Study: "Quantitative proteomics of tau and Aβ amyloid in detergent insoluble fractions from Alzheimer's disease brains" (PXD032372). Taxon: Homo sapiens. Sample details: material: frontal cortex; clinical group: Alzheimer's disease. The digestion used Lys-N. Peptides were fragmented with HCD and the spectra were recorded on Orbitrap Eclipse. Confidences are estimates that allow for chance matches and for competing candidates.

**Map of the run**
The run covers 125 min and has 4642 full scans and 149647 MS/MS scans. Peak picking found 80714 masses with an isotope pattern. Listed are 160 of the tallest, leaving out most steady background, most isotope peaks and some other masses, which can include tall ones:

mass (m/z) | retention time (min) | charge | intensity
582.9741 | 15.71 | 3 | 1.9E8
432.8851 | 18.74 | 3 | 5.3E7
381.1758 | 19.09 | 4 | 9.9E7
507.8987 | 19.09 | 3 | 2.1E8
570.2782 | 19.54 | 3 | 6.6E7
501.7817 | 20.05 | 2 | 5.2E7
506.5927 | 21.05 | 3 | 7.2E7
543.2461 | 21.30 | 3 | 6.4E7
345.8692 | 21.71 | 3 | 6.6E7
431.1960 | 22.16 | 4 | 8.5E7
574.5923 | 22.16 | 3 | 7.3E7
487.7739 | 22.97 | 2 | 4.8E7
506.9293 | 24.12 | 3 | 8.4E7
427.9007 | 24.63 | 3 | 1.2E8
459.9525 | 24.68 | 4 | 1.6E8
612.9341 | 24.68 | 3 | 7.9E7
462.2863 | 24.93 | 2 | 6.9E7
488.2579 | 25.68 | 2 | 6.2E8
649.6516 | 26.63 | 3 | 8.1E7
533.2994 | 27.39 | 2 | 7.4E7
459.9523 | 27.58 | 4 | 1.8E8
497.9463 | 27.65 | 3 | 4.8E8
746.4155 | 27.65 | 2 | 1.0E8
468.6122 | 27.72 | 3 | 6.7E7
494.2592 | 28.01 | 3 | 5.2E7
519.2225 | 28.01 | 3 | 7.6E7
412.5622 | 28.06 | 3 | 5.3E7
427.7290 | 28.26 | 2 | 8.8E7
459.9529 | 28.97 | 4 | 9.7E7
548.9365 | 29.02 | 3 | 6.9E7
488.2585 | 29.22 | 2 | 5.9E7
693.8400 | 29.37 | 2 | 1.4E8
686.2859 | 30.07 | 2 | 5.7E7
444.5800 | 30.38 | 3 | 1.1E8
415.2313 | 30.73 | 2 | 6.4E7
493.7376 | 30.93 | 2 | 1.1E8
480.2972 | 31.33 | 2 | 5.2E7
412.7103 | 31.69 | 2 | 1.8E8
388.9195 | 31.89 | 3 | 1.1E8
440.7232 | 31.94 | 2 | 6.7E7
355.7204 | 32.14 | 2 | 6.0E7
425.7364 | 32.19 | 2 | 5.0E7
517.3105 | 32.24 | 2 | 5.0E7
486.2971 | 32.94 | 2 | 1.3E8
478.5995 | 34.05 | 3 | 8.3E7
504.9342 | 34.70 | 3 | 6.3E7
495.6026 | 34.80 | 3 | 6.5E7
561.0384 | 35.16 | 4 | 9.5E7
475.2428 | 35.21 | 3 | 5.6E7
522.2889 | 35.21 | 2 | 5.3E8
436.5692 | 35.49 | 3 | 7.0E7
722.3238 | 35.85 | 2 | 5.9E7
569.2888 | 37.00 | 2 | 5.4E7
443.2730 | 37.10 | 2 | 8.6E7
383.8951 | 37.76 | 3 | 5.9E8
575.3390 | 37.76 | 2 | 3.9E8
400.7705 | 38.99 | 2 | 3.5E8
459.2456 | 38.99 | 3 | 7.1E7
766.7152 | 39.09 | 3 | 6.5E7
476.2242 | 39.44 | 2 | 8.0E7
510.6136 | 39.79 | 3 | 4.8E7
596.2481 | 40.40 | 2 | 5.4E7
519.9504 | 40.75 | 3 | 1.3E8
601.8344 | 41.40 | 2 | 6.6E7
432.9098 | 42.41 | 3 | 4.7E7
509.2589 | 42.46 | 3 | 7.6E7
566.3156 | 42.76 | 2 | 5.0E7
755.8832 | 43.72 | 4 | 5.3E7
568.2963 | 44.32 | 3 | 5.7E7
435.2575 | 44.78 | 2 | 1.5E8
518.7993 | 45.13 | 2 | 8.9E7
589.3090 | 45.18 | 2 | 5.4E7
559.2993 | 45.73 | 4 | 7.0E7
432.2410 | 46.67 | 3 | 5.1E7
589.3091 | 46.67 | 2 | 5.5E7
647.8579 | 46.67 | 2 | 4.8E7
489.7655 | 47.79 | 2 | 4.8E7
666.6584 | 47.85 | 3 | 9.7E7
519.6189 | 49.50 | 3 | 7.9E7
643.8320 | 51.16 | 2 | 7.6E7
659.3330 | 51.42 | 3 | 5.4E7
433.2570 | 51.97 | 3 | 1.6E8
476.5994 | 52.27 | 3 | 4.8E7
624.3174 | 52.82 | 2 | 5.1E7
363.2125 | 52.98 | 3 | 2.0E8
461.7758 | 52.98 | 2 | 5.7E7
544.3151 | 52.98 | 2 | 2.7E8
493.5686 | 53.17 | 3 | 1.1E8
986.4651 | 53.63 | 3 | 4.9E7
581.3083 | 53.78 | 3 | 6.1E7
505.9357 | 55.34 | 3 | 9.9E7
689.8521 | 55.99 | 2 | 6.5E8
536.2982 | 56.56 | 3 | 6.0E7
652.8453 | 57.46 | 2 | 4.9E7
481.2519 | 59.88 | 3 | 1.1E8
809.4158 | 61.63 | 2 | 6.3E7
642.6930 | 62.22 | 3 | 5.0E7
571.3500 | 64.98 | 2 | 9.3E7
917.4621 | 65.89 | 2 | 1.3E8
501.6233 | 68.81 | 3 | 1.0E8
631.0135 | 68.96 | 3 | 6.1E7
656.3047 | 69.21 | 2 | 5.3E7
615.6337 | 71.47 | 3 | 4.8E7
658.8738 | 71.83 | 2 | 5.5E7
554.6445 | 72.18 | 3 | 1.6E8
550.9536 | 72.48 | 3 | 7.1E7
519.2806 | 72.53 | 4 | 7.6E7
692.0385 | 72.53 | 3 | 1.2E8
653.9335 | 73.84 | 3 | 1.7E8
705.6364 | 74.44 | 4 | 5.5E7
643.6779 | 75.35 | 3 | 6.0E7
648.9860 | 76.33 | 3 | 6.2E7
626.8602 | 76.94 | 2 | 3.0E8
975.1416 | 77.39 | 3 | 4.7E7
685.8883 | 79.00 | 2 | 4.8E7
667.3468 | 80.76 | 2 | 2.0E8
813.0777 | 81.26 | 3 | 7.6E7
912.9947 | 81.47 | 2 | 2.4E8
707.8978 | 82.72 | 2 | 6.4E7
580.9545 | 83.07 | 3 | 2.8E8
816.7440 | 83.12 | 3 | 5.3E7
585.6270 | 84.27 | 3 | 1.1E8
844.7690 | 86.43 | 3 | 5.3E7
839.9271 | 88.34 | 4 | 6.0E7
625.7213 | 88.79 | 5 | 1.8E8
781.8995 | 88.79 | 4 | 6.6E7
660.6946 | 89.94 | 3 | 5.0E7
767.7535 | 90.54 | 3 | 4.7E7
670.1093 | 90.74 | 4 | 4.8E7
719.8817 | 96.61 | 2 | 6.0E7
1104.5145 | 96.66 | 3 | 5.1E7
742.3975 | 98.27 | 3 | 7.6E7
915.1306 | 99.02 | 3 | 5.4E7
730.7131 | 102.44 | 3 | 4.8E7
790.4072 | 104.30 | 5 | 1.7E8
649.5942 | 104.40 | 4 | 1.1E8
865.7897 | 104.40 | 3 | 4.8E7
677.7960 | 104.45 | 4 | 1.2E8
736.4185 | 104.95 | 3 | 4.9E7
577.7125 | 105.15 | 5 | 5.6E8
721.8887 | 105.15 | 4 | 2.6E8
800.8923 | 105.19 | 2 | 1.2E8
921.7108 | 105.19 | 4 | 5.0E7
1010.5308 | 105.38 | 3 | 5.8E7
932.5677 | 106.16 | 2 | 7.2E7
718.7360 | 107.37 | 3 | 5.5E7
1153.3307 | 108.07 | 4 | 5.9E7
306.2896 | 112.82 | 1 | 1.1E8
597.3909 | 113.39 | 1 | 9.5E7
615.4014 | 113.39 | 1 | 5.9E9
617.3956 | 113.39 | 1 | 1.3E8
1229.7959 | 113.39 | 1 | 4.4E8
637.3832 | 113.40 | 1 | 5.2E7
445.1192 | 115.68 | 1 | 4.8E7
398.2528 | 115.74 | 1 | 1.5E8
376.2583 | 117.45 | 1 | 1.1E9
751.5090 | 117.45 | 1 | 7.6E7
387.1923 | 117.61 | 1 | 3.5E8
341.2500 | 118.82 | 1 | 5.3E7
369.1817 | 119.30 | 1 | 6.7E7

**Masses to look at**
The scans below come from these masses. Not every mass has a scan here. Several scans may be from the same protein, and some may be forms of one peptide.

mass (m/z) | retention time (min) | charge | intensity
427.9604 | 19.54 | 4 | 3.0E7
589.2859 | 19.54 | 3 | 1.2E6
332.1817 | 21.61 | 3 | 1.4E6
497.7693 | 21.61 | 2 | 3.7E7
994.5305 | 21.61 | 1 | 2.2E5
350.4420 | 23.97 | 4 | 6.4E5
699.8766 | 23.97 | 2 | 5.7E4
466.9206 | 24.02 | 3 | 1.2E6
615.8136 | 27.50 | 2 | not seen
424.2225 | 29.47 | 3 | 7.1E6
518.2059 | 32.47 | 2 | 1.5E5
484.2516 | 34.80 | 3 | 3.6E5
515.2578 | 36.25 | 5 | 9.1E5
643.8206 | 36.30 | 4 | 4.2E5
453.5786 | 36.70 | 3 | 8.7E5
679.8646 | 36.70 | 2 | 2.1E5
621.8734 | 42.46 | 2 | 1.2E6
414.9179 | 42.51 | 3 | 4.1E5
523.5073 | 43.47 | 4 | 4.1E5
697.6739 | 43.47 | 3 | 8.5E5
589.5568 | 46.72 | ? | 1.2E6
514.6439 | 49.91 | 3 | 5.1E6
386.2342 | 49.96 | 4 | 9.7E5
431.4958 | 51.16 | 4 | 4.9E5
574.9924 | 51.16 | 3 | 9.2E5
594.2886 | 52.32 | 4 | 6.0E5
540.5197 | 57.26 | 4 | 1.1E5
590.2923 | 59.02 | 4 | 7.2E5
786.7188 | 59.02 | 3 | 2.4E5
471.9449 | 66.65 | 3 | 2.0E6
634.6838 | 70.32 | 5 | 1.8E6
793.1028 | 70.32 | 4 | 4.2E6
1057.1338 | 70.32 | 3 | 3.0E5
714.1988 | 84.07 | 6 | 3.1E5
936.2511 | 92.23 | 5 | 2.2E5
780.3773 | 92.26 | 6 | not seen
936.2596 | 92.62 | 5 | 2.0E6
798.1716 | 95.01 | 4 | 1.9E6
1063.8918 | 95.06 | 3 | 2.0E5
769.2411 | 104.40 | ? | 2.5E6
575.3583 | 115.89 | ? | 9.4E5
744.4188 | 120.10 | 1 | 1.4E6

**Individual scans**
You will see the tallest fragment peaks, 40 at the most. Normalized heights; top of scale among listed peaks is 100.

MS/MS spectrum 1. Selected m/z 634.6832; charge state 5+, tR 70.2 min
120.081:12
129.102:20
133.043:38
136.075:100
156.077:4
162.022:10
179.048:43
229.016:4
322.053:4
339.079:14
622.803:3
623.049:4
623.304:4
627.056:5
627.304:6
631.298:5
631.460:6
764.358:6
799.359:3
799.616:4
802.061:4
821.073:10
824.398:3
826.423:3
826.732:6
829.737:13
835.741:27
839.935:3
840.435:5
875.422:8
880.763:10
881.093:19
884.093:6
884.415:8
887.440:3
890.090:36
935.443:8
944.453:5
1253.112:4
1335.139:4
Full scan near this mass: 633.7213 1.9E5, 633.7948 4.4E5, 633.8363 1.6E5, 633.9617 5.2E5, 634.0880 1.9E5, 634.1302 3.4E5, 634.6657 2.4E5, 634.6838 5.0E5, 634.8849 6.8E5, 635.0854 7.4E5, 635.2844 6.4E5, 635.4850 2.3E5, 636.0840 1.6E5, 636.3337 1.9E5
Peaks accounted for:
179.048	y1 +C[+57.0215]
339.079	y2 +C[+57.0215]
764.358	b18+++
802.061	b19+++ +L
1253.112	b20++ +T
835.741	b20+++
890.090	b21+++ +Y
944.453	b22+++ +Y
120.081	imm. F
133.043	imm. C(cam)
136.075	imm. Y
Candidate peptides:
* KFEHC[+57.0215]NFNDVTTRLRENELTYYC[+57.0215]C[+57.0215] (0.90)
From: CD59 glycoprotein (CD59, P13987)

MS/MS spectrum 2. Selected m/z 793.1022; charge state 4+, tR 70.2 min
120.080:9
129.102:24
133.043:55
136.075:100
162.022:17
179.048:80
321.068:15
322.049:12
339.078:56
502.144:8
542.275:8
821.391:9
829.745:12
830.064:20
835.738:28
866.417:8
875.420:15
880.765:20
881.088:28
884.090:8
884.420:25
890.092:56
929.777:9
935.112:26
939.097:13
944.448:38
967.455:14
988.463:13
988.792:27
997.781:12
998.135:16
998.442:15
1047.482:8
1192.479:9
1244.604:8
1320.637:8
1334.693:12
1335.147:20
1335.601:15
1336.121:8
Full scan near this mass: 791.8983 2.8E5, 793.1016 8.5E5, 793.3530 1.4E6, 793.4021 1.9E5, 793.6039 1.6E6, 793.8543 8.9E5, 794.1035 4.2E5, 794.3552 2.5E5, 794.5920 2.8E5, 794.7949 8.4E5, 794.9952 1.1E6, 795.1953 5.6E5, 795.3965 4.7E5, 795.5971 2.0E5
The same neutral mass as scan 1, at another charge and at about the same time. Shared peaks include scan 1's b20+++, b21+++, b22+++, y1 and y2.
Peaks accounted for:
179.048	y1 +C[+57.0215]
339.078	y2 +C[+57.0215]
502.144	y3 +Y
542.275	b4
1192.479	b9
835.738	b20+++
890.092	b21+++ +Y
944.448	b22+++ +Y
997.781	b23+++ +C[+57.0215]
321.068	y2-H2O
1244.604	b20-NH3++
120.080	imm. F
133.043	imm. C(cam)
136.075	imm. Y
Candidate peptides:
* KFEHC[+57.0215]NFNDVTTRLRENELTYYC[+57.0215]C[+57.0215] (0.90)
From: CD59 glycoprotein (CD59, P13987)

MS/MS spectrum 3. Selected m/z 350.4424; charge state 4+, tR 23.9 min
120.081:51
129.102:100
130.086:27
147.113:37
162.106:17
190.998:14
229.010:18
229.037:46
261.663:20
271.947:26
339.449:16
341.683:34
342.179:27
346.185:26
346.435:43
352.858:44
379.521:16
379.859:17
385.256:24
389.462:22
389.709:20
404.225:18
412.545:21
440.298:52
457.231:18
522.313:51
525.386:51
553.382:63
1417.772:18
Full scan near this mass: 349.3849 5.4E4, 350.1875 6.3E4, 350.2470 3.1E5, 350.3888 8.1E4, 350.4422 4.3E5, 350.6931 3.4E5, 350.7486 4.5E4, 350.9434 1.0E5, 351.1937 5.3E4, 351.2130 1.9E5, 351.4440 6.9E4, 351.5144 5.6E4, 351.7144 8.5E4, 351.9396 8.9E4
Peaks accounted for:
522.313	y4
261.663	y4++
457.231	y7++ +DFE
129.102	b2++ +KK
385.256	b3 +Q
346.185	parent-NH3++++
120.081	imm. F
346.435	parent-NH3++++ isotope
Candidate peptides:
* KKQTDFEHRIP (0.90)
From: ATP-dependent 6-phosphofructokinase, platelet type (PFKP, Q01813)

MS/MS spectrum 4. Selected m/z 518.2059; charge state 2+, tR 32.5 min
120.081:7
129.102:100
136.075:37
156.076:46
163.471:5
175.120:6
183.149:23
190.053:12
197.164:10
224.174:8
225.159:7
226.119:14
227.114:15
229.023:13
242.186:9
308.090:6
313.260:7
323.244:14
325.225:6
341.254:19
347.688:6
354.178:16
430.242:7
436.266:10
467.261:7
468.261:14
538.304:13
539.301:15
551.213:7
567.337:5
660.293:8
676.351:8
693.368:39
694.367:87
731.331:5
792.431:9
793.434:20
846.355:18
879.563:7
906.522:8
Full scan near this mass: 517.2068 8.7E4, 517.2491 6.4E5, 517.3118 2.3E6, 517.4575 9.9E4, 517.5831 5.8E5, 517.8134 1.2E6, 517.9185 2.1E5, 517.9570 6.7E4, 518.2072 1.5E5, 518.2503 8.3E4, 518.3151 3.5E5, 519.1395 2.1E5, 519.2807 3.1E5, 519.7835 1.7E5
Peaks accounted for:
430.242	y4
660.293	y6 +DD
731.331	y7 +A
846.355	y8 +D
190.053	b1 +[+42.0106]-M[+15.9949]
Candidate peptides:
* [+42.0106]-M[+15.9949]DADDSRAP (0.85)
From: ATP-dependent 6-phosphofructokinase, platelet type (PFKP, Q01813)

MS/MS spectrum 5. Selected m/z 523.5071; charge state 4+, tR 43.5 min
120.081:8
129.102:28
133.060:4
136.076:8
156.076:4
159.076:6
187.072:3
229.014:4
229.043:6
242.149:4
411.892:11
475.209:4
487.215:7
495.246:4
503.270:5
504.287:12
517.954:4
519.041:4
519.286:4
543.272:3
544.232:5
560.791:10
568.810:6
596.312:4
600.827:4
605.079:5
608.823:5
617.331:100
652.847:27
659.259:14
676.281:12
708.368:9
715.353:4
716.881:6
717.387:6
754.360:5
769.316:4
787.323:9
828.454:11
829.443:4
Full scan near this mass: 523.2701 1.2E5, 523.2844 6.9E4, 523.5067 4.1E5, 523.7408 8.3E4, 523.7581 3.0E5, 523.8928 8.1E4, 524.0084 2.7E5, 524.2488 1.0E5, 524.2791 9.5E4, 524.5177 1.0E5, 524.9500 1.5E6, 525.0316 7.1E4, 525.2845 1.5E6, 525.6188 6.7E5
Peaks accounted for:
504.287	y8++
568.810	y9++ +E
617.331	y10++ +P
411.892	y10+++
652.847	y11++ +A
716.881	y12++ +Q
487.215	b4
544.232	b5 +G
659.259	b6 +D
787.323	b7 +Q
608.823	y10-NH3++
708.368	y12-NH3++
769.316	b7-H2O
136.076	imm. Y
717.387	y12++ isotope
Candidate peptides:
* KDQDGDQAPEYRGRTELL (0.90)
From: Myelin-oligodendrocyte glycoprotein (MOG, Q16653)

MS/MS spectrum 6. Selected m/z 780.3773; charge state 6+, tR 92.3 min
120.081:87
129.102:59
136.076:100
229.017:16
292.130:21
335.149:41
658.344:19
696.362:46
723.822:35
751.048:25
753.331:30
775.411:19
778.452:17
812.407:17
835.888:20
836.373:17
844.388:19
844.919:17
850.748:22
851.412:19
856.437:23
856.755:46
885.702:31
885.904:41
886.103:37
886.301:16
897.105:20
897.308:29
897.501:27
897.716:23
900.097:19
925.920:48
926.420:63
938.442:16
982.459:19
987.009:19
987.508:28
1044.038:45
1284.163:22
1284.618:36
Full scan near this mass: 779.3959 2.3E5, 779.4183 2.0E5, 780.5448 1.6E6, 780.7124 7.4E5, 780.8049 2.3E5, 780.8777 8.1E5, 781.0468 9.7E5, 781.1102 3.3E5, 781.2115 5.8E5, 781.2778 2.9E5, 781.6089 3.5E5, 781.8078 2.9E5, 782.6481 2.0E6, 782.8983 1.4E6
Peaks accounted for:
335.149	y2 +C[+57.0215]R
753.331	y6
938.442	y8 +GK
723.822	y12++
844.388	y14++ +QL
925.920	y15++ +Y
982.459	y16++ +I
987.009	b17++
658.344	b17+++
1044.038	b18++ +N
696.362	b18+++
856.437	b22+++
835.888	y14-NH3++
292.130	int YQ
120.081	imm. F
136.076	imm. Y
926.420	y15++ isotope
987.508	b17++ isotope
Candidate peptides:
* KTTIQRGLVLRNESC[+57.0215]SENYTTDFIYQLYSEEGKGVFDC[+57.0215]R (0.90)
From: ATP-dependent 6-phosphofructokinase, platelet type (PFKP, Q01813)

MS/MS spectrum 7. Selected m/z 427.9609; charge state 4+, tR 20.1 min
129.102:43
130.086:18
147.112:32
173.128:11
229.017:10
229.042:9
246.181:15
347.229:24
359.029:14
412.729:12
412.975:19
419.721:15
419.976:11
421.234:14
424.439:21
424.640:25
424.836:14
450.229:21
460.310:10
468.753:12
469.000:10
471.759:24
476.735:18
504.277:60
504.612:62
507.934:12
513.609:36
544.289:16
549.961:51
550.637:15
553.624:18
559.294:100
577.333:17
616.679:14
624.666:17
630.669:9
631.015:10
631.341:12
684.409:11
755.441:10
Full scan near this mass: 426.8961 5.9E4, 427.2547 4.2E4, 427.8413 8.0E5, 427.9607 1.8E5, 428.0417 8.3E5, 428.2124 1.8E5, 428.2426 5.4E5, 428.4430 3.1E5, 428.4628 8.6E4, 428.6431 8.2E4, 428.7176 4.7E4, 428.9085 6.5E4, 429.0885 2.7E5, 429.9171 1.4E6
Peaks accounted for:
450.229	y4
476.735	y8++
Candidate peptides:
* KEEQELHDIHSTRS (0.60)
From: Neuronal membrane glycoprotein M6-a (GPM6A, P51674), if the peptide is right

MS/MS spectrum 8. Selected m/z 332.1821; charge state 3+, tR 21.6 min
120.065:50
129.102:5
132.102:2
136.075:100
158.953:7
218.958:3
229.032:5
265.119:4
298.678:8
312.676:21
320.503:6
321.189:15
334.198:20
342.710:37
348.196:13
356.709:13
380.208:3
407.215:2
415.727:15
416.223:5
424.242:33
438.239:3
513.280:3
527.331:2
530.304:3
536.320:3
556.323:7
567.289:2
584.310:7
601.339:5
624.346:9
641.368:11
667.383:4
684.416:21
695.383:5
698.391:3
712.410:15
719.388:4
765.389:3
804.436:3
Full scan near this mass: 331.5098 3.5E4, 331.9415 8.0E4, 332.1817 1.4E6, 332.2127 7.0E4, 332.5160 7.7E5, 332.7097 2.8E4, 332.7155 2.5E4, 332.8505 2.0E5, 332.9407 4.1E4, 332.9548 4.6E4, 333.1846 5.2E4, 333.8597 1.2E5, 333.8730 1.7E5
Peaks accounted for:
120.065	y1 +T
527.331	b4
641.368	b5 +N
321.189	b5++
712.410	b6 +A
356.709	b6++
438.239	b7++ +Y
265.119	y2-H2O
719.388	y6-H2O
624.346	b5-NH3
312.676	b5-NH3++
695.383	b6-NH3
348.196	b6-NH3++
684.416	a6
513.280	int ERLN
136.075	imm. Y
Candidate peptides:
* KERLNAYT (0.98)
From: Neuronal membrane glycoprotein M6-a (GPM6A, P51674)

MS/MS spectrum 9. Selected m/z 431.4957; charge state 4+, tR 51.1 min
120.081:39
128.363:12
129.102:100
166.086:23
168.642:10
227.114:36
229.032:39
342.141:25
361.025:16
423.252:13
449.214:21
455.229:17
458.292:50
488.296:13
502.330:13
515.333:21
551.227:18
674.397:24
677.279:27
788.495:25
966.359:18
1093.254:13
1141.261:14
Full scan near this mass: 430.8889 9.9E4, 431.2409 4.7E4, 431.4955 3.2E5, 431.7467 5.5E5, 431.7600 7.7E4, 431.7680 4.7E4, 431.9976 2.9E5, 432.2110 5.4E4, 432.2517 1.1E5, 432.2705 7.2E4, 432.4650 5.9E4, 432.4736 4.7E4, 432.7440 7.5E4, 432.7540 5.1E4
Peaks accounted for:
227.114	y2 +HA
342.141	y3 +D
455.229	y4 +I
458.292	b8++
120.081	imm. F
Candidate peptides:
* KLFIIRGSPQQIDHA (0.90)
From: Far upstream element-binding protein 2 (KHSRP, Q92945)

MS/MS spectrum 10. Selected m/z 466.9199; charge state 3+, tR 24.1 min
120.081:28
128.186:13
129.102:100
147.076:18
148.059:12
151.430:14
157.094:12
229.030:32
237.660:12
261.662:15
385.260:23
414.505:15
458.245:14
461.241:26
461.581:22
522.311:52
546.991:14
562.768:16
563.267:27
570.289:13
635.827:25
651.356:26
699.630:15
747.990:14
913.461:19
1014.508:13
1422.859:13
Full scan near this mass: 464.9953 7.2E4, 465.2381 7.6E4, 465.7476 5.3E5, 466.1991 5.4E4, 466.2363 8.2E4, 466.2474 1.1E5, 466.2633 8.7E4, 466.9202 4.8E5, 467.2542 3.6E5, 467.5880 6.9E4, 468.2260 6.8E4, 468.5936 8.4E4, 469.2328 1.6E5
The same neutral mass as scan 3, in a different charge state and at about the same time. Recurring here: that scan's b2++, b3, y4 and y4++.
Peaks accounted for:
522.311	y4
261.662	y4++
651.356	y5 +E
913.461	y7 +DF
635.827	y10++ +KQT
129.102	b2++ +KK
385.260	b3 +Q
1014.508	b8
562.768	y9-H2O++
563.267	y9-NH3++
461.241	parent-NH3+++
120.081	imm. F
Candidate peptides:
* KKQTDFEHRIP (0.99)
From: ATP-dependent 6-phosphofructokinase, platelet type (PFKP, Q01813)

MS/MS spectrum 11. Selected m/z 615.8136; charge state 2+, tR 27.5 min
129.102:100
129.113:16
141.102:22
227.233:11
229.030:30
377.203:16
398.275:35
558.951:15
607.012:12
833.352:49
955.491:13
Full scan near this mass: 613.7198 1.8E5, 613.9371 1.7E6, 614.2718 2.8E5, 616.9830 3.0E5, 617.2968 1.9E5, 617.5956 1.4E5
Peaks accounted for:
377.203	y3 +TKE
833.352	y7
398.275	b4
955.491	b9
Candidate peptides:
* KGLVPEDDTKE (0.90)
From: Splicing factor 3A subunit 1 (SF3A1, Q15459)

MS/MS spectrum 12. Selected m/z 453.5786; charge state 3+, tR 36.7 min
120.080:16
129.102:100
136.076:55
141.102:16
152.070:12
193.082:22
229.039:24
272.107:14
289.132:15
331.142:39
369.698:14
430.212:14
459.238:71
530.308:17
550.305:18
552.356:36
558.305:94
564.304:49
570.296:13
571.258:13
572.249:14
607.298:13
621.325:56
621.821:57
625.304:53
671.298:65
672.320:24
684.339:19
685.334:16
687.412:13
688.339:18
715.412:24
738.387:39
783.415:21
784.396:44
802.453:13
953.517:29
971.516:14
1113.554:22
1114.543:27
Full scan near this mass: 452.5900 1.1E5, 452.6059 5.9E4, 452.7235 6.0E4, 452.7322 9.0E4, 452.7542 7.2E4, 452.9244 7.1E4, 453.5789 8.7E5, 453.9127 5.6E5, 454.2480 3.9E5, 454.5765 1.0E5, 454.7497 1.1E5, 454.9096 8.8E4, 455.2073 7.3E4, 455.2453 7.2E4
Peaks accounted for:
688.339	y7
289.132	b2 +KC[+57.0215]
459.238	b4 +GL
558.305	b5 +V
564.304	b11++
621.325	b12++ +N
783.415	y8-H2O
784.396	y8-NH3
607.298	y12-NH3++
272.107	b2-NH3
530.308	a5
331.142	int C[+57.0215]GL
430.212	int C[+57.0215]GLV
Candidate peptides:
* KC[+57.0215]GLVIGRGGENV (0.99)
From: Far upstream element-binding protein 2 (KHSRP, Q92945)

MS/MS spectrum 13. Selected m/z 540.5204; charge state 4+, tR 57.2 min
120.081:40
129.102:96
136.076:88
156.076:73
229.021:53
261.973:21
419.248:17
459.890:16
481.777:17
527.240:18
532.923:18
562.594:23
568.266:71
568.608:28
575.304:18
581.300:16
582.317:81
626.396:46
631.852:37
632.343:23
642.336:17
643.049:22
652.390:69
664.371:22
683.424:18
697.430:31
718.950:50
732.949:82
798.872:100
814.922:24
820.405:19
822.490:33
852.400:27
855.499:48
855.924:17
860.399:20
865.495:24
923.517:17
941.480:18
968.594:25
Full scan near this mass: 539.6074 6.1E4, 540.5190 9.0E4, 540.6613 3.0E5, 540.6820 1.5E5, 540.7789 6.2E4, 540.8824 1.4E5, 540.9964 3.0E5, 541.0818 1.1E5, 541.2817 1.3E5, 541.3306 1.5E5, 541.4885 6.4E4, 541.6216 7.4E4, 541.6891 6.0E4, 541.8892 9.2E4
Peaks accounted for: no assignments
Candidate peptides: unidentified

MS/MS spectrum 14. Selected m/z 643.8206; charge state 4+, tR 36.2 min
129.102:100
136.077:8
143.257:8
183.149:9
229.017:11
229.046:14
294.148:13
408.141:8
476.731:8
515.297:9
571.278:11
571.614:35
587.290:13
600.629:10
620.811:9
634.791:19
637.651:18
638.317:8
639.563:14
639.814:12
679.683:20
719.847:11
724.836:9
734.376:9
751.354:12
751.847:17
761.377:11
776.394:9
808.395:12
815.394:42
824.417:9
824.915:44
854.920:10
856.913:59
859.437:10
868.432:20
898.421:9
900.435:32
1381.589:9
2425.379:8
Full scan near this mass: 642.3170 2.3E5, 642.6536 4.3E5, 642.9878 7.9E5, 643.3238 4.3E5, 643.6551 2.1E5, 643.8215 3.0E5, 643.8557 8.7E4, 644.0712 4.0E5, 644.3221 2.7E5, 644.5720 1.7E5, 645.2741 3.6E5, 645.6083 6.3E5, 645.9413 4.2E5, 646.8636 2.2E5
Peaks accounted for:
587.290	y5
294.148	y5++
815.394	y7 +DI
476.731	y8++ +H
854.920	y14++
898.421	y15++ +S
679.683	y17+++ +IK
639.563	parent-NH3++++
136.077	imm. Y
639.814	parent-NH3++++ isotope
Candidate peptides:
* KYEDIKSKEEQELHDIHSTRS (0.90)
From: Neuronal membrane glycoprotein M6-a (GPM6A, P51674)

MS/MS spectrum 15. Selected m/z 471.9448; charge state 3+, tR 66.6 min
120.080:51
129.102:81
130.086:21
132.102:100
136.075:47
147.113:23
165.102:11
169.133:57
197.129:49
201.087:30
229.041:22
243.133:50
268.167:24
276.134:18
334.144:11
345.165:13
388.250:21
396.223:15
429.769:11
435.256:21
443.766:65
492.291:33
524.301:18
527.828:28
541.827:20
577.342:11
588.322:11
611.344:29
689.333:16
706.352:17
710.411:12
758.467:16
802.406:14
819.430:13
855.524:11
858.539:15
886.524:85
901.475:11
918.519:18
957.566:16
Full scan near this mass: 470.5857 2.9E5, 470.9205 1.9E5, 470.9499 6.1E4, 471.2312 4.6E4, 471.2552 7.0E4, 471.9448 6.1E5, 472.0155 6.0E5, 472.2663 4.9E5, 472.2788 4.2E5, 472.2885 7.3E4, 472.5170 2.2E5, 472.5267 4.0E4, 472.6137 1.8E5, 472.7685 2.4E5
Peaks accounted for:
132.102	y1 +L
758.467	b6
886.524	b7 +Q
443.766	b7++
492.291	b8++ +P
541.827	b9++ +V
577.342	b10++ +A
243.133	y2-H2O
435.256	b7-NH3++
268.167	int PVA
396.223	int QPVA
120.080	imm. F
Candidate peptides:
* KRNVIFQPVAEL (0.99)
From: ATP-dependent 6-phosphofructokinase, platelet type (PFKP, Q01813)

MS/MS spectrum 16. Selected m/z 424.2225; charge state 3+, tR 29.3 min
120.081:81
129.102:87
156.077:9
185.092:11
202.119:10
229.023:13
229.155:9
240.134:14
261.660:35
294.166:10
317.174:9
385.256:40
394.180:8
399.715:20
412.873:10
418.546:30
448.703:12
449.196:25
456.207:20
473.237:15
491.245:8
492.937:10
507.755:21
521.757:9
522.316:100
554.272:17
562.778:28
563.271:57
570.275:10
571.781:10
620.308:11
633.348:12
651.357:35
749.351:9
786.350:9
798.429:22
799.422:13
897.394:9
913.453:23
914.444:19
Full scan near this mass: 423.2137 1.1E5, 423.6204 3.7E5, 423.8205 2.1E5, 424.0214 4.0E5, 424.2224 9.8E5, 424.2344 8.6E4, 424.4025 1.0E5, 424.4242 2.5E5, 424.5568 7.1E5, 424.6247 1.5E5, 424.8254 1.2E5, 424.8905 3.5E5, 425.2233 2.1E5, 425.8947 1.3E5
Compared with scan 10, this peptide measures about 128.09 Da lighter. The peaks in common include scan 10's y4, y4++, y5 and y7. Shifted by that mass, divided by the ion's charge: that scan's y10++ to 571.781 (y9++ here).
Peaks accounted for:
229.155	y2 +IP
385.256	y3 +R
522.316	y4 +H
261.660	y4++
651.357	y5 +E
798.429	y6 +F
399.715	y6++
913.453	y7 +D
507.755	y8++ +T
571.781	y9++ +Q
473.237	b4
620.308	b5 +F
749.351	b6 +E
521.757	b8++ +HR
633.348	y5-H2O
317.174	y5-H2O++
562.778	y9-H2O++
563.271	y9-NH3++
240.134	b2-NH3
120.081	b2-H2O++
456.207	b4-NH3
418.546	parent-NH3+++
294.166	int HR
570.275	int FEHR
Candidate peptides:
* KQTDFEHRIP (0.99)
From: ATP-dependent 6-phosphofructokinase, platelet type (PFKP, Q01813)

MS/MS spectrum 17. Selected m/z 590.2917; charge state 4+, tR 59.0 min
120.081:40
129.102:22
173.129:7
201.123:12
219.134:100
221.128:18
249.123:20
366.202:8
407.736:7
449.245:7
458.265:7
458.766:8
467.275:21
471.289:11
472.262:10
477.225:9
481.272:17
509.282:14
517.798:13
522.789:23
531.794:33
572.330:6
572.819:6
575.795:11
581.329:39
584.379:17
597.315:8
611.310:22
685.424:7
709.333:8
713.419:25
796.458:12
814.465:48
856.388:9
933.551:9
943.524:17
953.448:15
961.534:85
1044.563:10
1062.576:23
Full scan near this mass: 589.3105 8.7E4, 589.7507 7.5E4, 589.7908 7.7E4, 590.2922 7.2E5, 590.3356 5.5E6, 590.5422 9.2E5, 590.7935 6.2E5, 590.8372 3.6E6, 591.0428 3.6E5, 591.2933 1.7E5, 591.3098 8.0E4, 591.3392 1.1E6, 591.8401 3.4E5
Peaks accounted for:
709.333	y6
856.388	y7 +F
953.448	y8 +P
477.225	y8++
575.795	b11++
611.310	b12++ +A
120.081	imm. F
Candidate peptides:
* KNVLGHMQQGGAPSPFDRNFGT (0.60)
From: ATP-dependent 6-phosphofructokinase, platelet type (PFKP, Q01813), if the peptide is right
Likely interfering peptide: KKDVLETFTV, charge 2, m/z 590.34; its peaks: y2 219.134, y3 366.202, b4 471.289, b5 584.379, b6 713.419, b7 814.465, b8 961.534, b9 1062.576

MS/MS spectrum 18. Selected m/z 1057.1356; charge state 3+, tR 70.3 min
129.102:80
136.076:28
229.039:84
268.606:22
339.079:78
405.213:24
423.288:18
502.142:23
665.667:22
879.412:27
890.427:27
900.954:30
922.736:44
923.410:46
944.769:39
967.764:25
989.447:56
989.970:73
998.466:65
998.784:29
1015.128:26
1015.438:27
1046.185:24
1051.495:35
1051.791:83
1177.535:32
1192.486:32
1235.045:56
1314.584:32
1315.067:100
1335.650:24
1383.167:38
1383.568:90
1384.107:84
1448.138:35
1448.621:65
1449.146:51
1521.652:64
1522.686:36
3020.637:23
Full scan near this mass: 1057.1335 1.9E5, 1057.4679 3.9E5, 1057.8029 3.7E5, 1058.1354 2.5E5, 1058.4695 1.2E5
Same neutral mass as scan 2, at another charge and at about the same time. Recurring here: that scan's b9, y2 and y3.
Peaks accounted for:
339.079	y2 +C[+57.0215]C[+57.0215]
502.142	y3 +Y
1177.535	y18++
1314.584	y20++ +C[+57.0215]N
405.213	b3 +KFE
1192.486	b9
136.076	imm. Y
Candidate peptides:
* KFEHC[+57.0215]NFNDVTTRLRENELTYYC[+57.0215]C[+57.0215] (0.90)
From: CD59 glycoprotein (CD59, P13987)

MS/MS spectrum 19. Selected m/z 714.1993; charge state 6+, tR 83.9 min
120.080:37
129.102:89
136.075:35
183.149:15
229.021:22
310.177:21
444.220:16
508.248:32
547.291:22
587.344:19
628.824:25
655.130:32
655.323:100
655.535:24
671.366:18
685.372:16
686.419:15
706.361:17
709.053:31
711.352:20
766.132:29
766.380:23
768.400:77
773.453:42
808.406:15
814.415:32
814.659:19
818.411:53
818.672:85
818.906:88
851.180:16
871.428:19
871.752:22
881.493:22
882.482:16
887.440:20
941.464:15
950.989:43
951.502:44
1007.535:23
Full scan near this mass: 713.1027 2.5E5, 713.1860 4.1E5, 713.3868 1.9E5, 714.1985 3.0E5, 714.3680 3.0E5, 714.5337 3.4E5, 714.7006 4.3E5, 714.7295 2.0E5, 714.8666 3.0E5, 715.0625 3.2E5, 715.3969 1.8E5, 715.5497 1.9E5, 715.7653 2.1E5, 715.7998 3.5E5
Peaks accounted for:
310.177	y2 +YK
508.248	b4
655.323	b5 +F
768.400	b6 +L
881.493	b7 +L
129.102	y1-H2O
711.352	parent-NH3^6
120.080	imm. F
136.075	imm. Y
Candidate peptides:
* [+42.0106]-SLHQFLLEPITC[+57.0215]HAWNRDRTQIALSPNNHEVHIYK (0.60)
From: Actin-related protein 2/3 complex subunit 1A (ARPC1A, Q92747), if the peptide is right

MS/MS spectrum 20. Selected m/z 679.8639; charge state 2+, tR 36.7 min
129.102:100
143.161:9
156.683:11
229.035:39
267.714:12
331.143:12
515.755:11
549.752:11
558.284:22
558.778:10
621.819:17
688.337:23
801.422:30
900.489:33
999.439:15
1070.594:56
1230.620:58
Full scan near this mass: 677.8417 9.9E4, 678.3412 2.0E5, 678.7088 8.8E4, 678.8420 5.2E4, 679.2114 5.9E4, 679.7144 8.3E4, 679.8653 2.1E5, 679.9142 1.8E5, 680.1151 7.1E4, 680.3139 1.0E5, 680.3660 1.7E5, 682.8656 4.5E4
Peaks accounted for:
688.337	y7
801.422	y8 +I
900.489	y9 +V
1070.594	y11 +GL
1230.620	y12 +C[+57.0215]
331.143	int C[+57.0215]GL
Candidate peptides:
* KC[+57.0215]GLVIGRGGENV (0.90)
From: Far upstream element-binding protein 2 (KHSRP, Q92945)

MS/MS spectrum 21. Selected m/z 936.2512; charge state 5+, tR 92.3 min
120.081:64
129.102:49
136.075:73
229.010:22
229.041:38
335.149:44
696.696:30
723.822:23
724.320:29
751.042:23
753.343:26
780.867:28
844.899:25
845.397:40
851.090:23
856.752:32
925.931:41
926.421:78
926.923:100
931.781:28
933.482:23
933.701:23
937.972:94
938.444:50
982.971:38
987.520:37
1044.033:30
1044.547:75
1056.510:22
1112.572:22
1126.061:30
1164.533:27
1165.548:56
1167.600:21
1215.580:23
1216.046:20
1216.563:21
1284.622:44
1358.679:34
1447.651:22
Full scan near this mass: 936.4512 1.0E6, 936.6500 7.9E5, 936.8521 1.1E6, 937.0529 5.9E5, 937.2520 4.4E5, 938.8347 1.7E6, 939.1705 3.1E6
The same neutral mass as scan 6, at another charge and at about the same time. The peaks in common include scan 6's b18++, y2, y6, y8, y12++ and y15++.
Peaks accounted for:
335.149	y2 +C[+57.0215]R
753.343	y6
938.444	y8 +GK
723.822	y12++
925.931	y15++ +YQL
1044.033	b18++
1167.600	b20-NH3++
120.081	imm. F
136.075	imm. Y
724.320	y12++ isotope
Candidate peptides:
* KTTIQRGLVLRNESC[+57.0215]SENYTTDFIYQLYSEEGKGVFDC[+57.0215]R (0.60)
From: ATP-dependent 6-phosphofructokinase, platelet type (PFKP, Q01813), if the peptide is right

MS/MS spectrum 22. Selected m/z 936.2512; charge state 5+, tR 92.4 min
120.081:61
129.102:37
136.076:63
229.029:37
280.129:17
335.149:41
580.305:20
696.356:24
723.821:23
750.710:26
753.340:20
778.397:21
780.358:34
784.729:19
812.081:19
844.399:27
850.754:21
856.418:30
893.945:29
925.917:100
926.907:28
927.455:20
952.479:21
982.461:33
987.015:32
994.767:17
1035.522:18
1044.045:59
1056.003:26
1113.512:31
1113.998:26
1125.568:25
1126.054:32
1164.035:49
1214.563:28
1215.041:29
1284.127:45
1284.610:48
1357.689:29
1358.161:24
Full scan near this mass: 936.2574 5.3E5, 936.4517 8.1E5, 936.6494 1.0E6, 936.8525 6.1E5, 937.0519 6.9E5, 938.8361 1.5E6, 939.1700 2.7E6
The same neutral mass as scan 6, in a different charge state and at about the same time. Recurring here: scan 6's b18+++, b22+++, y2, y6, y12++, y14++, y15++ and y16++.
Peaks accounted for:
335.149	y2 +C[+57.0215]R
753.340	y6
723.821	y12++
780.358	y13++ +L
844.399	y14++ +Q
925.917	y15++ +Y
982.461	y16++ +I
1056.003	y17++ +F
1113.512	y18++ +D
1164.035	y19++ +T
1214.563	y20++ +T
987.015	b17++
1044.045	b18++ +N
696.356	b18+++
1125.568	b19++ +Y
750.710	b19+++
1284.127	b22++ +TTD
856.418	b22+++
1357.689	b23++ +F
1035.522	b18-NH3++
120.081	imm. F
136.076	imm. Y
Candidate peptides:
* KTTIQRGLVLRNESC[+57.0215]SENYTTDFIYQLYSEEGKGVFDC[+57.0215]R (0.90)
From: ATP-dependent 6-phosphofructokinase, platelet type (PFKP, Q01813)

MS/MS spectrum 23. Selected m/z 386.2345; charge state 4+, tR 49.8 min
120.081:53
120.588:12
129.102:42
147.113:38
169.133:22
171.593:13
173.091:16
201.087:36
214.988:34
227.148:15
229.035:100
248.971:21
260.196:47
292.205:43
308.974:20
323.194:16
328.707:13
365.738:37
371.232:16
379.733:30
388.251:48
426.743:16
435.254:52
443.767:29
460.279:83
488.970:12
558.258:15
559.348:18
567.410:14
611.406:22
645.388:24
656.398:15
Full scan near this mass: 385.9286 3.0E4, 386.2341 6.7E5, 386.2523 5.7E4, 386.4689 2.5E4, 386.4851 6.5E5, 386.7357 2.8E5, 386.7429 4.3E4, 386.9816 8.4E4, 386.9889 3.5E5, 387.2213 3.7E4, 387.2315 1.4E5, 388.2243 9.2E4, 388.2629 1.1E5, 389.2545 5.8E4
Peaks accounted for:
147.113	y1 +K
260.196	y2 +L
460.279	y4 +AE
559.348	y5 +V
656.398	y6 +P
328.707	y6++
611.406	b5
379.733	b6++ +F
443.767	b7++ +Q
129.102	y1-H2O
371.232	y3-H2O
435.254	b7-NH3++
201.087	int AE
120.081	imm. F
Candidate peptides:
* KRNVIFQPVAELK (0.99)
From: ATP-dependent 6-phosphofructokinase, platelet type (PFKP, Q01813)

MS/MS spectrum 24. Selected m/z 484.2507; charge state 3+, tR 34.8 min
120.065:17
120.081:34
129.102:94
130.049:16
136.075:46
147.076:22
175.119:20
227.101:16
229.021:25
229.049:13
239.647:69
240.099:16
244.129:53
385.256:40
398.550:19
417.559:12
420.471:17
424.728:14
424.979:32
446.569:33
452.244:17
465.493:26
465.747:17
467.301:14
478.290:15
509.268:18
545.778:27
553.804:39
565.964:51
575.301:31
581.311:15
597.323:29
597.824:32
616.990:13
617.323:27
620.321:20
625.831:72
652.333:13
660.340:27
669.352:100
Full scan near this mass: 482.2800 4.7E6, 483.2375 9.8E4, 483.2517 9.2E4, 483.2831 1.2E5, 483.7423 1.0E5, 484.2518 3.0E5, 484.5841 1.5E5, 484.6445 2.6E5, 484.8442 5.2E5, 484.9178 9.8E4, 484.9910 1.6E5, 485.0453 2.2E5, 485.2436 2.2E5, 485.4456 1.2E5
Peaks accounted for:
175.119	y1 +R
478.290	y3 +FR
239.647	y3++
553.804	y9++
597.323	y10++ +S
398.550	y10+++
625.831	y11++ +G
417.559	y11+++
669.352	y12++ +S
446.569	y12+++
575.301	y4-H2O
617.323	y11-NH3++
660.340	y12-H2O++
240.099	b3-H2O
120.081	imm. F
597.824	y10++ isotope
Candidate peptides:
* [+42.0106]-ASGSGTKNLDFRR (0.99)
From: Zinc finger matrin-type protein 2 (ZMAT2, Q96NC0)

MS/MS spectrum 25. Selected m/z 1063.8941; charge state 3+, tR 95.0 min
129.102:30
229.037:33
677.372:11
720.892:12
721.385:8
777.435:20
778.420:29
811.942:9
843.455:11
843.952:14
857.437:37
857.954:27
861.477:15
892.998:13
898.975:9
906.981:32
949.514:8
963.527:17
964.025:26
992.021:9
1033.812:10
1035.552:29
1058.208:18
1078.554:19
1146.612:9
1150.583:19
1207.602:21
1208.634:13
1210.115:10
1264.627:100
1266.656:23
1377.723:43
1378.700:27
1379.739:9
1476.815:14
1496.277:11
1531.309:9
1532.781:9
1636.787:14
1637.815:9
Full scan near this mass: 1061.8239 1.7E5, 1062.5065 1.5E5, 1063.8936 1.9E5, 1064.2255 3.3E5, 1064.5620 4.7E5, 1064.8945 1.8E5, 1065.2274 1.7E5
Peaks accounted for:
677.372	y6
778.420	y7 +T
1035.552	y10 +GSL
1150.583	y11 +D
1207.602	y12 +G
1264.627	y13 +G
1377.723	y14 +I
1636.787	y16 +C[+57.0215]V
1210.115	y23++
1266.656	y24++ +L
1531.309	y29++
720.892	b13++
777.435	b14++ +L
857.437	b15++ +C[+57.0215]
906.981	b16++ +V
963.527	b17++ +I
992.021	b18++ +G
1208.634	b11-NH3
1058.208	parent-NH3+++
964.025	b17++ isotope
Candidate peptides:
* KAAC[+57.0215]NLLQRGITNLC[+57.0215]VIGGDGSLTGANLFR (0.90)
From: ATP-dependent 6-phosphofructokinase, platelet type (PFKP, Q01813)

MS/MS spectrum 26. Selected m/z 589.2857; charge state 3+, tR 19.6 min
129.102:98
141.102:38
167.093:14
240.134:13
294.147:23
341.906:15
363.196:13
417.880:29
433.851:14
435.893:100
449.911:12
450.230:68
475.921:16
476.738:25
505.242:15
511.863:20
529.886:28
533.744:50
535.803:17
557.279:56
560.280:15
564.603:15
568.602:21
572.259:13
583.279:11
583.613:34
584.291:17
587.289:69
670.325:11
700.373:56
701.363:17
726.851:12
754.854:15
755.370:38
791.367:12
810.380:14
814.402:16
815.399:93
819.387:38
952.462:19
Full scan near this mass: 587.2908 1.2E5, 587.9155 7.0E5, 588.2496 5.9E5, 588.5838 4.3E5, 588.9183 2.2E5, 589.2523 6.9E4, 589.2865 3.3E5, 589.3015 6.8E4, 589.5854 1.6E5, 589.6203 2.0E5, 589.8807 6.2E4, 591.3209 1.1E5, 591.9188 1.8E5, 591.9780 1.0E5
Peaks accounted for:
363.196	y3 +TRS
450.230	y4 +S
587.289	y5 +H
294.147	y5++
700.373	y6 +I
815.399	y7 +D
952.462	y8 +H
476.738	y8++
754.854	y12++
819.387	y13++ +E
572.259	b4
814.402	b6 +EL
533.744	b8++ +HD
810.380	y13-H2O++
240.134	b2-H2O
583.279	parent-H2O+++
583.613	parent-NH3+++
Candidate peptides:
* KEE[+57.0215]QELHDIHSTRS (0.50)
* KEEQE[+57.0215]LHDIHSTRS (0.20)
From: Neuronal membrane glycoprotein M6-a (GPM6A, P51674), if the peptide is right

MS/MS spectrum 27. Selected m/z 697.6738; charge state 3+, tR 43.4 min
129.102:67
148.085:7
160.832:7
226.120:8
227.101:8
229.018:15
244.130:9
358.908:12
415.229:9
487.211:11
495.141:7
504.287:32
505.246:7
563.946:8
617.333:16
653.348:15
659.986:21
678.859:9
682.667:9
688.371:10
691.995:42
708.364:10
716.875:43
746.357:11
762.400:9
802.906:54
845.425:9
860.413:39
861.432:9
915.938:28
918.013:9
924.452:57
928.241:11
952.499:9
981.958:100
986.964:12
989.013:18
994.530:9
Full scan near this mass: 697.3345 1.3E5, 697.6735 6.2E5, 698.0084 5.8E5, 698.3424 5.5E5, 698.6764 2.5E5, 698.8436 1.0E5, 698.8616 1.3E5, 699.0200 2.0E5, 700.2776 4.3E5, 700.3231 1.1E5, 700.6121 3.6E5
Same neutral mass as scan 5, in a different charge state and at about the same time. The peaks in common include that scan's b4, y8++, y10++ and y12++.
Peaks accounted for:
504.287	y8++
617.333	y10++ +PE
716.875	y12++ +QA
802.906	y14++ +GD
860.413	y15++ +D
924.452	y16++ +Q
981.958	y17++ +D
244.130	b2 +KD
487.211	b4 +QD
708.364	y12-NH3++
915.938	y16-NH3++
226.120	b2-H2O
227.101	b2-NH3
691.995	parent-NH3+++
Candidate peptides:
* KDQDGDQAPEYRGRTELL (0.90)
From: Myelin-oligodendrocyte glycoprotein (MOG, Q16653)

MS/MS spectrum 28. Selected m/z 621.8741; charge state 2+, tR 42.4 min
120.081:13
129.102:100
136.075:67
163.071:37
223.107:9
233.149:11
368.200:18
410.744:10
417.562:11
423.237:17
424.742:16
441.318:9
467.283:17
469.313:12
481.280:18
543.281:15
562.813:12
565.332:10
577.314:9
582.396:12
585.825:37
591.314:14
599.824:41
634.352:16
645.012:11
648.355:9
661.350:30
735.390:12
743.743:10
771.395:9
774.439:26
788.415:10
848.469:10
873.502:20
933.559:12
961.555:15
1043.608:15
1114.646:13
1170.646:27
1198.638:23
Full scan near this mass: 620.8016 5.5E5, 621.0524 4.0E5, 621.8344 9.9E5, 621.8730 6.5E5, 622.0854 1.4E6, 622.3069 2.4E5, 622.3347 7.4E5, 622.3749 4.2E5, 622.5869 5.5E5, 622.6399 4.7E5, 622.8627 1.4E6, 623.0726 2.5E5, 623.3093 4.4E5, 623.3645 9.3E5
Peaks accounted for:
233.149	y2 +TI
661.350	y7
774.439	y8 +I
873.502	y9 +V
1043.608	y11 +GL
1114.646	y12 +A
469.313	b5
582.396	b6 +I
441.318	a5
Candidate peptides:
* KAGLVIGKGGETI (0.99)
From: Far upstream element-binding protein 2 (KHSRP, Q92945) (or a close relative)

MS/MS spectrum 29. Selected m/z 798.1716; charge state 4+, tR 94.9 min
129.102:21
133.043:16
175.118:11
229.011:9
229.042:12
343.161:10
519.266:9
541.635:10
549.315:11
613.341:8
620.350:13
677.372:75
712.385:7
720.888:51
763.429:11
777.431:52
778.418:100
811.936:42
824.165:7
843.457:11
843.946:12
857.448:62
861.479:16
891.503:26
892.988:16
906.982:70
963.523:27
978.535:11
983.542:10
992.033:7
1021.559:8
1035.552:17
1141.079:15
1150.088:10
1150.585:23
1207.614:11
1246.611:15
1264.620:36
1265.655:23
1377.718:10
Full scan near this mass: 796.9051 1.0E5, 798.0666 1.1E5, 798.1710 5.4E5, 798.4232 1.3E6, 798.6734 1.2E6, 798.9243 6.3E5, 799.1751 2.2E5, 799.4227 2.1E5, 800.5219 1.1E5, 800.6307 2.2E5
Same neutral mass as scan 25, in a different charge state and at about the same time. Shared peaks include scan 25's b18++, y6, y7, y10, y11, y12, y13 and y14.
Peaks accounted for:
175.118	y1 +R
549.315	y4 +NLF
620.350	y5 +A
677.372	y6 +G
778.418	y7 +T
891.503	y8 +L
978.535	y9 +S
1035.552	y10 +G
1150.585	y11 +D
1207.614	y12 +G
1264.620	y13 +G
1377.718	y14 +I
613.341	b11++
720.888	b13++ +TN
777.431	b14++ +L
857.448	b15++ +C[+57.0215]
906.982	b16++ +V
963.523	b17++ +I
992.033	b18++ +G
1150.088	b22++
1246.611	y13-H2O
1141.079	b22-H2O++
343.161	int IGGD
133.043	imm. C(cam)
Candidate peptides:
* KAAC[+57.0215]NLLQRGITNLC[+57.0215]VIGGDGSLTGANLFR (0.99)
From: ATP-dependent 6-phosphofructokinase, platelet type (PFKP, Q01813)

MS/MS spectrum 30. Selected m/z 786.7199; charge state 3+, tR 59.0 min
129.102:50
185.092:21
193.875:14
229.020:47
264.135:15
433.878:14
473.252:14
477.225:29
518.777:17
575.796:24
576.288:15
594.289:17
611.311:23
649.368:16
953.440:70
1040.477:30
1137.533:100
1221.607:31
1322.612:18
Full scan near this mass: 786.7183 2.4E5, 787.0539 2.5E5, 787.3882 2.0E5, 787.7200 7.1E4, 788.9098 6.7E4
Peaks accounted for:
594.289	y5
953.440	y8 +PFD
477.225	y8++
1040.477	y9 +S
1137.533	y10 +P
1322.612	y13 +GGA
649.368	b6
518.777	b9++ +MQQ
575.796	b11++ +GG
1221.607	b12 +A
611.311	b12++
576.288	y5-H2O
185.092	int PS
Candidate peptides:
* KNVLGHMQQGGAPSPFDRNFGT (0.90)
From: ATP-dependent 6-phosphofructokinase, platelet type (PFKP, Q01813)

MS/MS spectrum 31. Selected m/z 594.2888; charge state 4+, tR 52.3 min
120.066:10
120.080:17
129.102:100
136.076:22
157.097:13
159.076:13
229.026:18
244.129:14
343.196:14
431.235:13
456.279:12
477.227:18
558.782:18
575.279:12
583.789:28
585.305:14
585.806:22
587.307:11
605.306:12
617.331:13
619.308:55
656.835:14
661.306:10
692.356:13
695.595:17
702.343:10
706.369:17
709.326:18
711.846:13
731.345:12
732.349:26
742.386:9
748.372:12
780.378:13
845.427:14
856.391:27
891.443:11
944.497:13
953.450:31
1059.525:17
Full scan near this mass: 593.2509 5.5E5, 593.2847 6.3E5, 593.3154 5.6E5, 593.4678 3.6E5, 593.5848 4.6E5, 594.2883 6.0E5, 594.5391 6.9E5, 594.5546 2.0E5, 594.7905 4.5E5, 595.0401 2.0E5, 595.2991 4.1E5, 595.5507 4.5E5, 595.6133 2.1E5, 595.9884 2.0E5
Compared with scan 30, the neutral mass is about 15.99 Da heavier. Recurring here: scan 30's y8 and y8++. Moved by the same mass, divided by the ion's charge: that scan's b11++ to 583.789, b12++ to 619.308.
Peaks accounted for:
120.066	y1 +T
709.326	y6
856.391	y7 +F
953.450	y8 +P
477.227	y8++
583.789	b11++
619.308	b12++ +A
159.076	y2-H2O
575.279	b11-NH3++
702.343	b14-H2O++
120.080	imm. F
Candidate peptides:
* KNVLGHM[+15.9949]QQGGAPSPFDRNFGT (0.90)
From: ATP-dependent 6-phosphofructokinase, platelet type (PFKP, Q01813)

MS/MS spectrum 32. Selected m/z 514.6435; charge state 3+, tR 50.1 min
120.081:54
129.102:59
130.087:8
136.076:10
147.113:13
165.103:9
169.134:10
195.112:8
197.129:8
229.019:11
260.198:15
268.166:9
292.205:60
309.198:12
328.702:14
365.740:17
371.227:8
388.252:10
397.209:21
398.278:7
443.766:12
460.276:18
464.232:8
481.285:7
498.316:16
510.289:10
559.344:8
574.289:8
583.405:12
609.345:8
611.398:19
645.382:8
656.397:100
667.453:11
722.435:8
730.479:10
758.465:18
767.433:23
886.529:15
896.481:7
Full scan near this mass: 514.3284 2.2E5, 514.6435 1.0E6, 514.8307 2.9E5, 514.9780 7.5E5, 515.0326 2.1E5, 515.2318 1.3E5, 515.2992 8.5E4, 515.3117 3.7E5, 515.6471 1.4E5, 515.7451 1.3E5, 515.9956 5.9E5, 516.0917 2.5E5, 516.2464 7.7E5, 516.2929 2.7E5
The same neutral mass as scan 23, at another charge and at about the same time. Shared peaks include that scan's b5, b7++, y1, y2, y4, y5, y6 and y6++.
Peaks accounted for:
147.113	y1 +K
260.198	y2 +L
460.276	y4 +AE
559.344	y5 +V
656.397	y6 +P
328.702	y6++
498.316	b4
611.398	b5 +I
758.465	b6 +F
886.529	b7 +Q
443.766	b7++
129.102	y1-H2O
130.087	y1-NH3
371.227	y3-H2O
767.433	y7-NH3
481.285	b4-NH3
583.405	a5
169.134	int PV-CO
197.129	int PV
268.166	int PVA
397.209	int PVAE
510.289	int PVAEL
120.081	imm. F
Candidate peptides:
* KRNVIFQPVAELK (0.99)
From: ATP-dependent 6-phosphofructokinase, platelet type (PFKP, Q01813)

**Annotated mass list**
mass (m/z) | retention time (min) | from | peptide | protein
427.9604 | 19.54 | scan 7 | KEEQELHDIHSTRS (uncertain) | GPM6A, if the peptide is right
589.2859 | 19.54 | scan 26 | KEE[+57.0215]QELHDIHSTRS (only a guess) | GPM6A, if the peptide is right
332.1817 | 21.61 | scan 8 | KERLNAYT | GPM6A
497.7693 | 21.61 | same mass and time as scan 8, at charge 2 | KERLNAYT | GPM6A
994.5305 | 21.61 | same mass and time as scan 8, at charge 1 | KERLNAYT | GPM6A
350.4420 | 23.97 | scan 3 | KKQTDFEHRIP | PFKP
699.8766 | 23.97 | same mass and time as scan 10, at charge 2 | KKQTDFEHRIP | PFKP
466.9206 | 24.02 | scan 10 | KKQTDFEHRIP | PFKP
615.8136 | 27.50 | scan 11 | KGLVPEDDTKE | SF3A1
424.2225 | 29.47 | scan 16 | KQTDFEHRIP | PFKP
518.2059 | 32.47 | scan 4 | [+42.0106]-M[+15.9949]DADDSRAP | PFKP
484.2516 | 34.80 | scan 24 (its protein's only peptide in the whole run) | [+42.0106]-ASGSGTKNLDFRR | ZMAT2 (rests on one peptide)
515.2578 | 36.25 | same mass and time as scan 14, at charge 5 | KYEDIKSKEEQELHDIHSTRS | GPM6A
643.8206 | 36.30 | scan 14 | KYEDIKSKEEQELHDIHSTRS | GPM6A
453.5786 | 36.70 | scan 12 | KC[+57.0215]GLVIGRGGENV | KHSRP
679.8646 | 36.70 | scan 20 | KC[+57.0215]GLVIGRGGENV | KHSRP
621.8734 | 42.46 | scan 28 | KAGLVIGKGGETI | KHSRP (or a close relative)
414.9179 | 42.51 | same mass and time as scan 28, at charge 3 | KAGLVIGKGGETI | KHSRP (or a close relative)
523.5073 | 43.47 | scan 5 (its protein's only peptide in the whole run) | KDQDGDQAPEYRGRTELL | MOG (rests on one peptide)
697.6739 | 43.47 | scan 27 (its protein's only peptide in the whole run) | KDQDGDQAPEYRGRTELL | MOG (rests on one peptide)
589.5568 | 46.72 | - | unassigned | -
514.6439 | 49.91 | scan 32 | KRNVIFQPVAELK | PFKP
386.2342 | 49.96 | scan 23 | KRNVIFQPVAELK | PFKP
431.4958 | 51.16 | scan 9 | KLFIIRGSPQQIDHA | KHSRP
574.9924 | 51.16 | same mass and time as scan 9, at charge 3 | KLFIIRGSPQQIDHA | KHSRP
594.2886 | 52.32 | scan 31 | KNVLGHM[+15.9949]QQGGAPSPFDRNFGT | PFKP
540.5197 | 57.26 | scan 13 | unassigned | -
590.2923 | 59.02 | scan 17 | KNVLGHMQQGGAPSPFDRNFGT (uncertain) | PFKP, if the peptide is right
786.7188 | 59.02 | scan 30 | KNVLGHMQQGGAPSPFDRNFGT | PFKP
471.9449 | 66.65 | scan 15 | KRNVIFQPVAEL | PFKP
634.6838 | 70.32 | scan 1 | KFEHC[+57.0215]NFNDVTTRLRENELTYYC[+57.0215]C[+57.0215] | CD59
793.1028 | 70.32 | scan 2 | KFEHC[+57.0215]NFNDVTTRLRENELTYYC[+57.0215]C[+57.0215] | CD59
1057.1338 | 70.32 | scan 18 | KFEHC[+57.0215]NFNDVTTRLRENELTYYC[+57.0215]C[+57.0215] | CD59
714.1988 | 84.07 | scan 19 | [+42.0106]-SLHQFLLEPITC[+57.0215]HAWNRDRTQIALSPNNHEVHIYK (uncertain) | ARPC1A, if the peptide is right
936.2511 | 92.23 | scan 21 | KTTIQRGLVLRNESC[+57.0215]SENYTTDFIYQLYSEEGKGVFDC[+57.0215]R (uncertain) | PFKP, if the peptide is right
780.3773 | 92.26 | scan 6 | KTTIQRGLVLRNESC[+57.0215]SENYTTDFIYQLYSEEGKGVFDC[+57.0215]R | PFKP
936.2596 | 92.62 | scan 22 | KTTIQRGLVLRNESC[+57.0215]SENYTTDFIYQLYSEEGKGVFDC[+57.0215]R | PFKP
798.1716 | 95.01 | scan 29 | KAAC[+57.0215]NLLQRGITNLC[+57.0215]VIGGDGSLTGANLFR | PFKP
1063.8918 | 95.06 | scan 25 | KAAC[+57.0215]NLLQRGITNLC[+57.0215]VIGGDGSLTGANLFR | PFKP
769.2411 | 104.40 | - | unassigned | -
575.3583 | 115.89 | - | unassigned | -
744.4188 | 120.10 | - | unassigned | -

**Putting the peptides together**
- Scans 3, 4, 6, 10, 15, 16, 22, 23, 25, 29, 30, 31 and 32: 8 peptides of ATP-dependent 6-phosphofructokinase, platelet type (PFKP, Q01813). These scans cover residues 1-9, 109-138, 627-687 and 724-746 of its 784 residues. Scans 17 and 21 may belong here too.
- Scans 8 and 14: 2 peptides of Neuronal membrane glycoprotein M6-a (GPM6A, P51674). These scans cover residues 250-278 of its 278 residues. Scans 7 and 26 may belong here too.
- Scans 9, 12, 20 and 28: 3 peptides of Far upstream element-binding protein 2 (KHSRP, Q92945). These scans cover residues 244-256, 435-447 and 473-487 of its 711 residues. 1 of the peptides could also come from a close relative.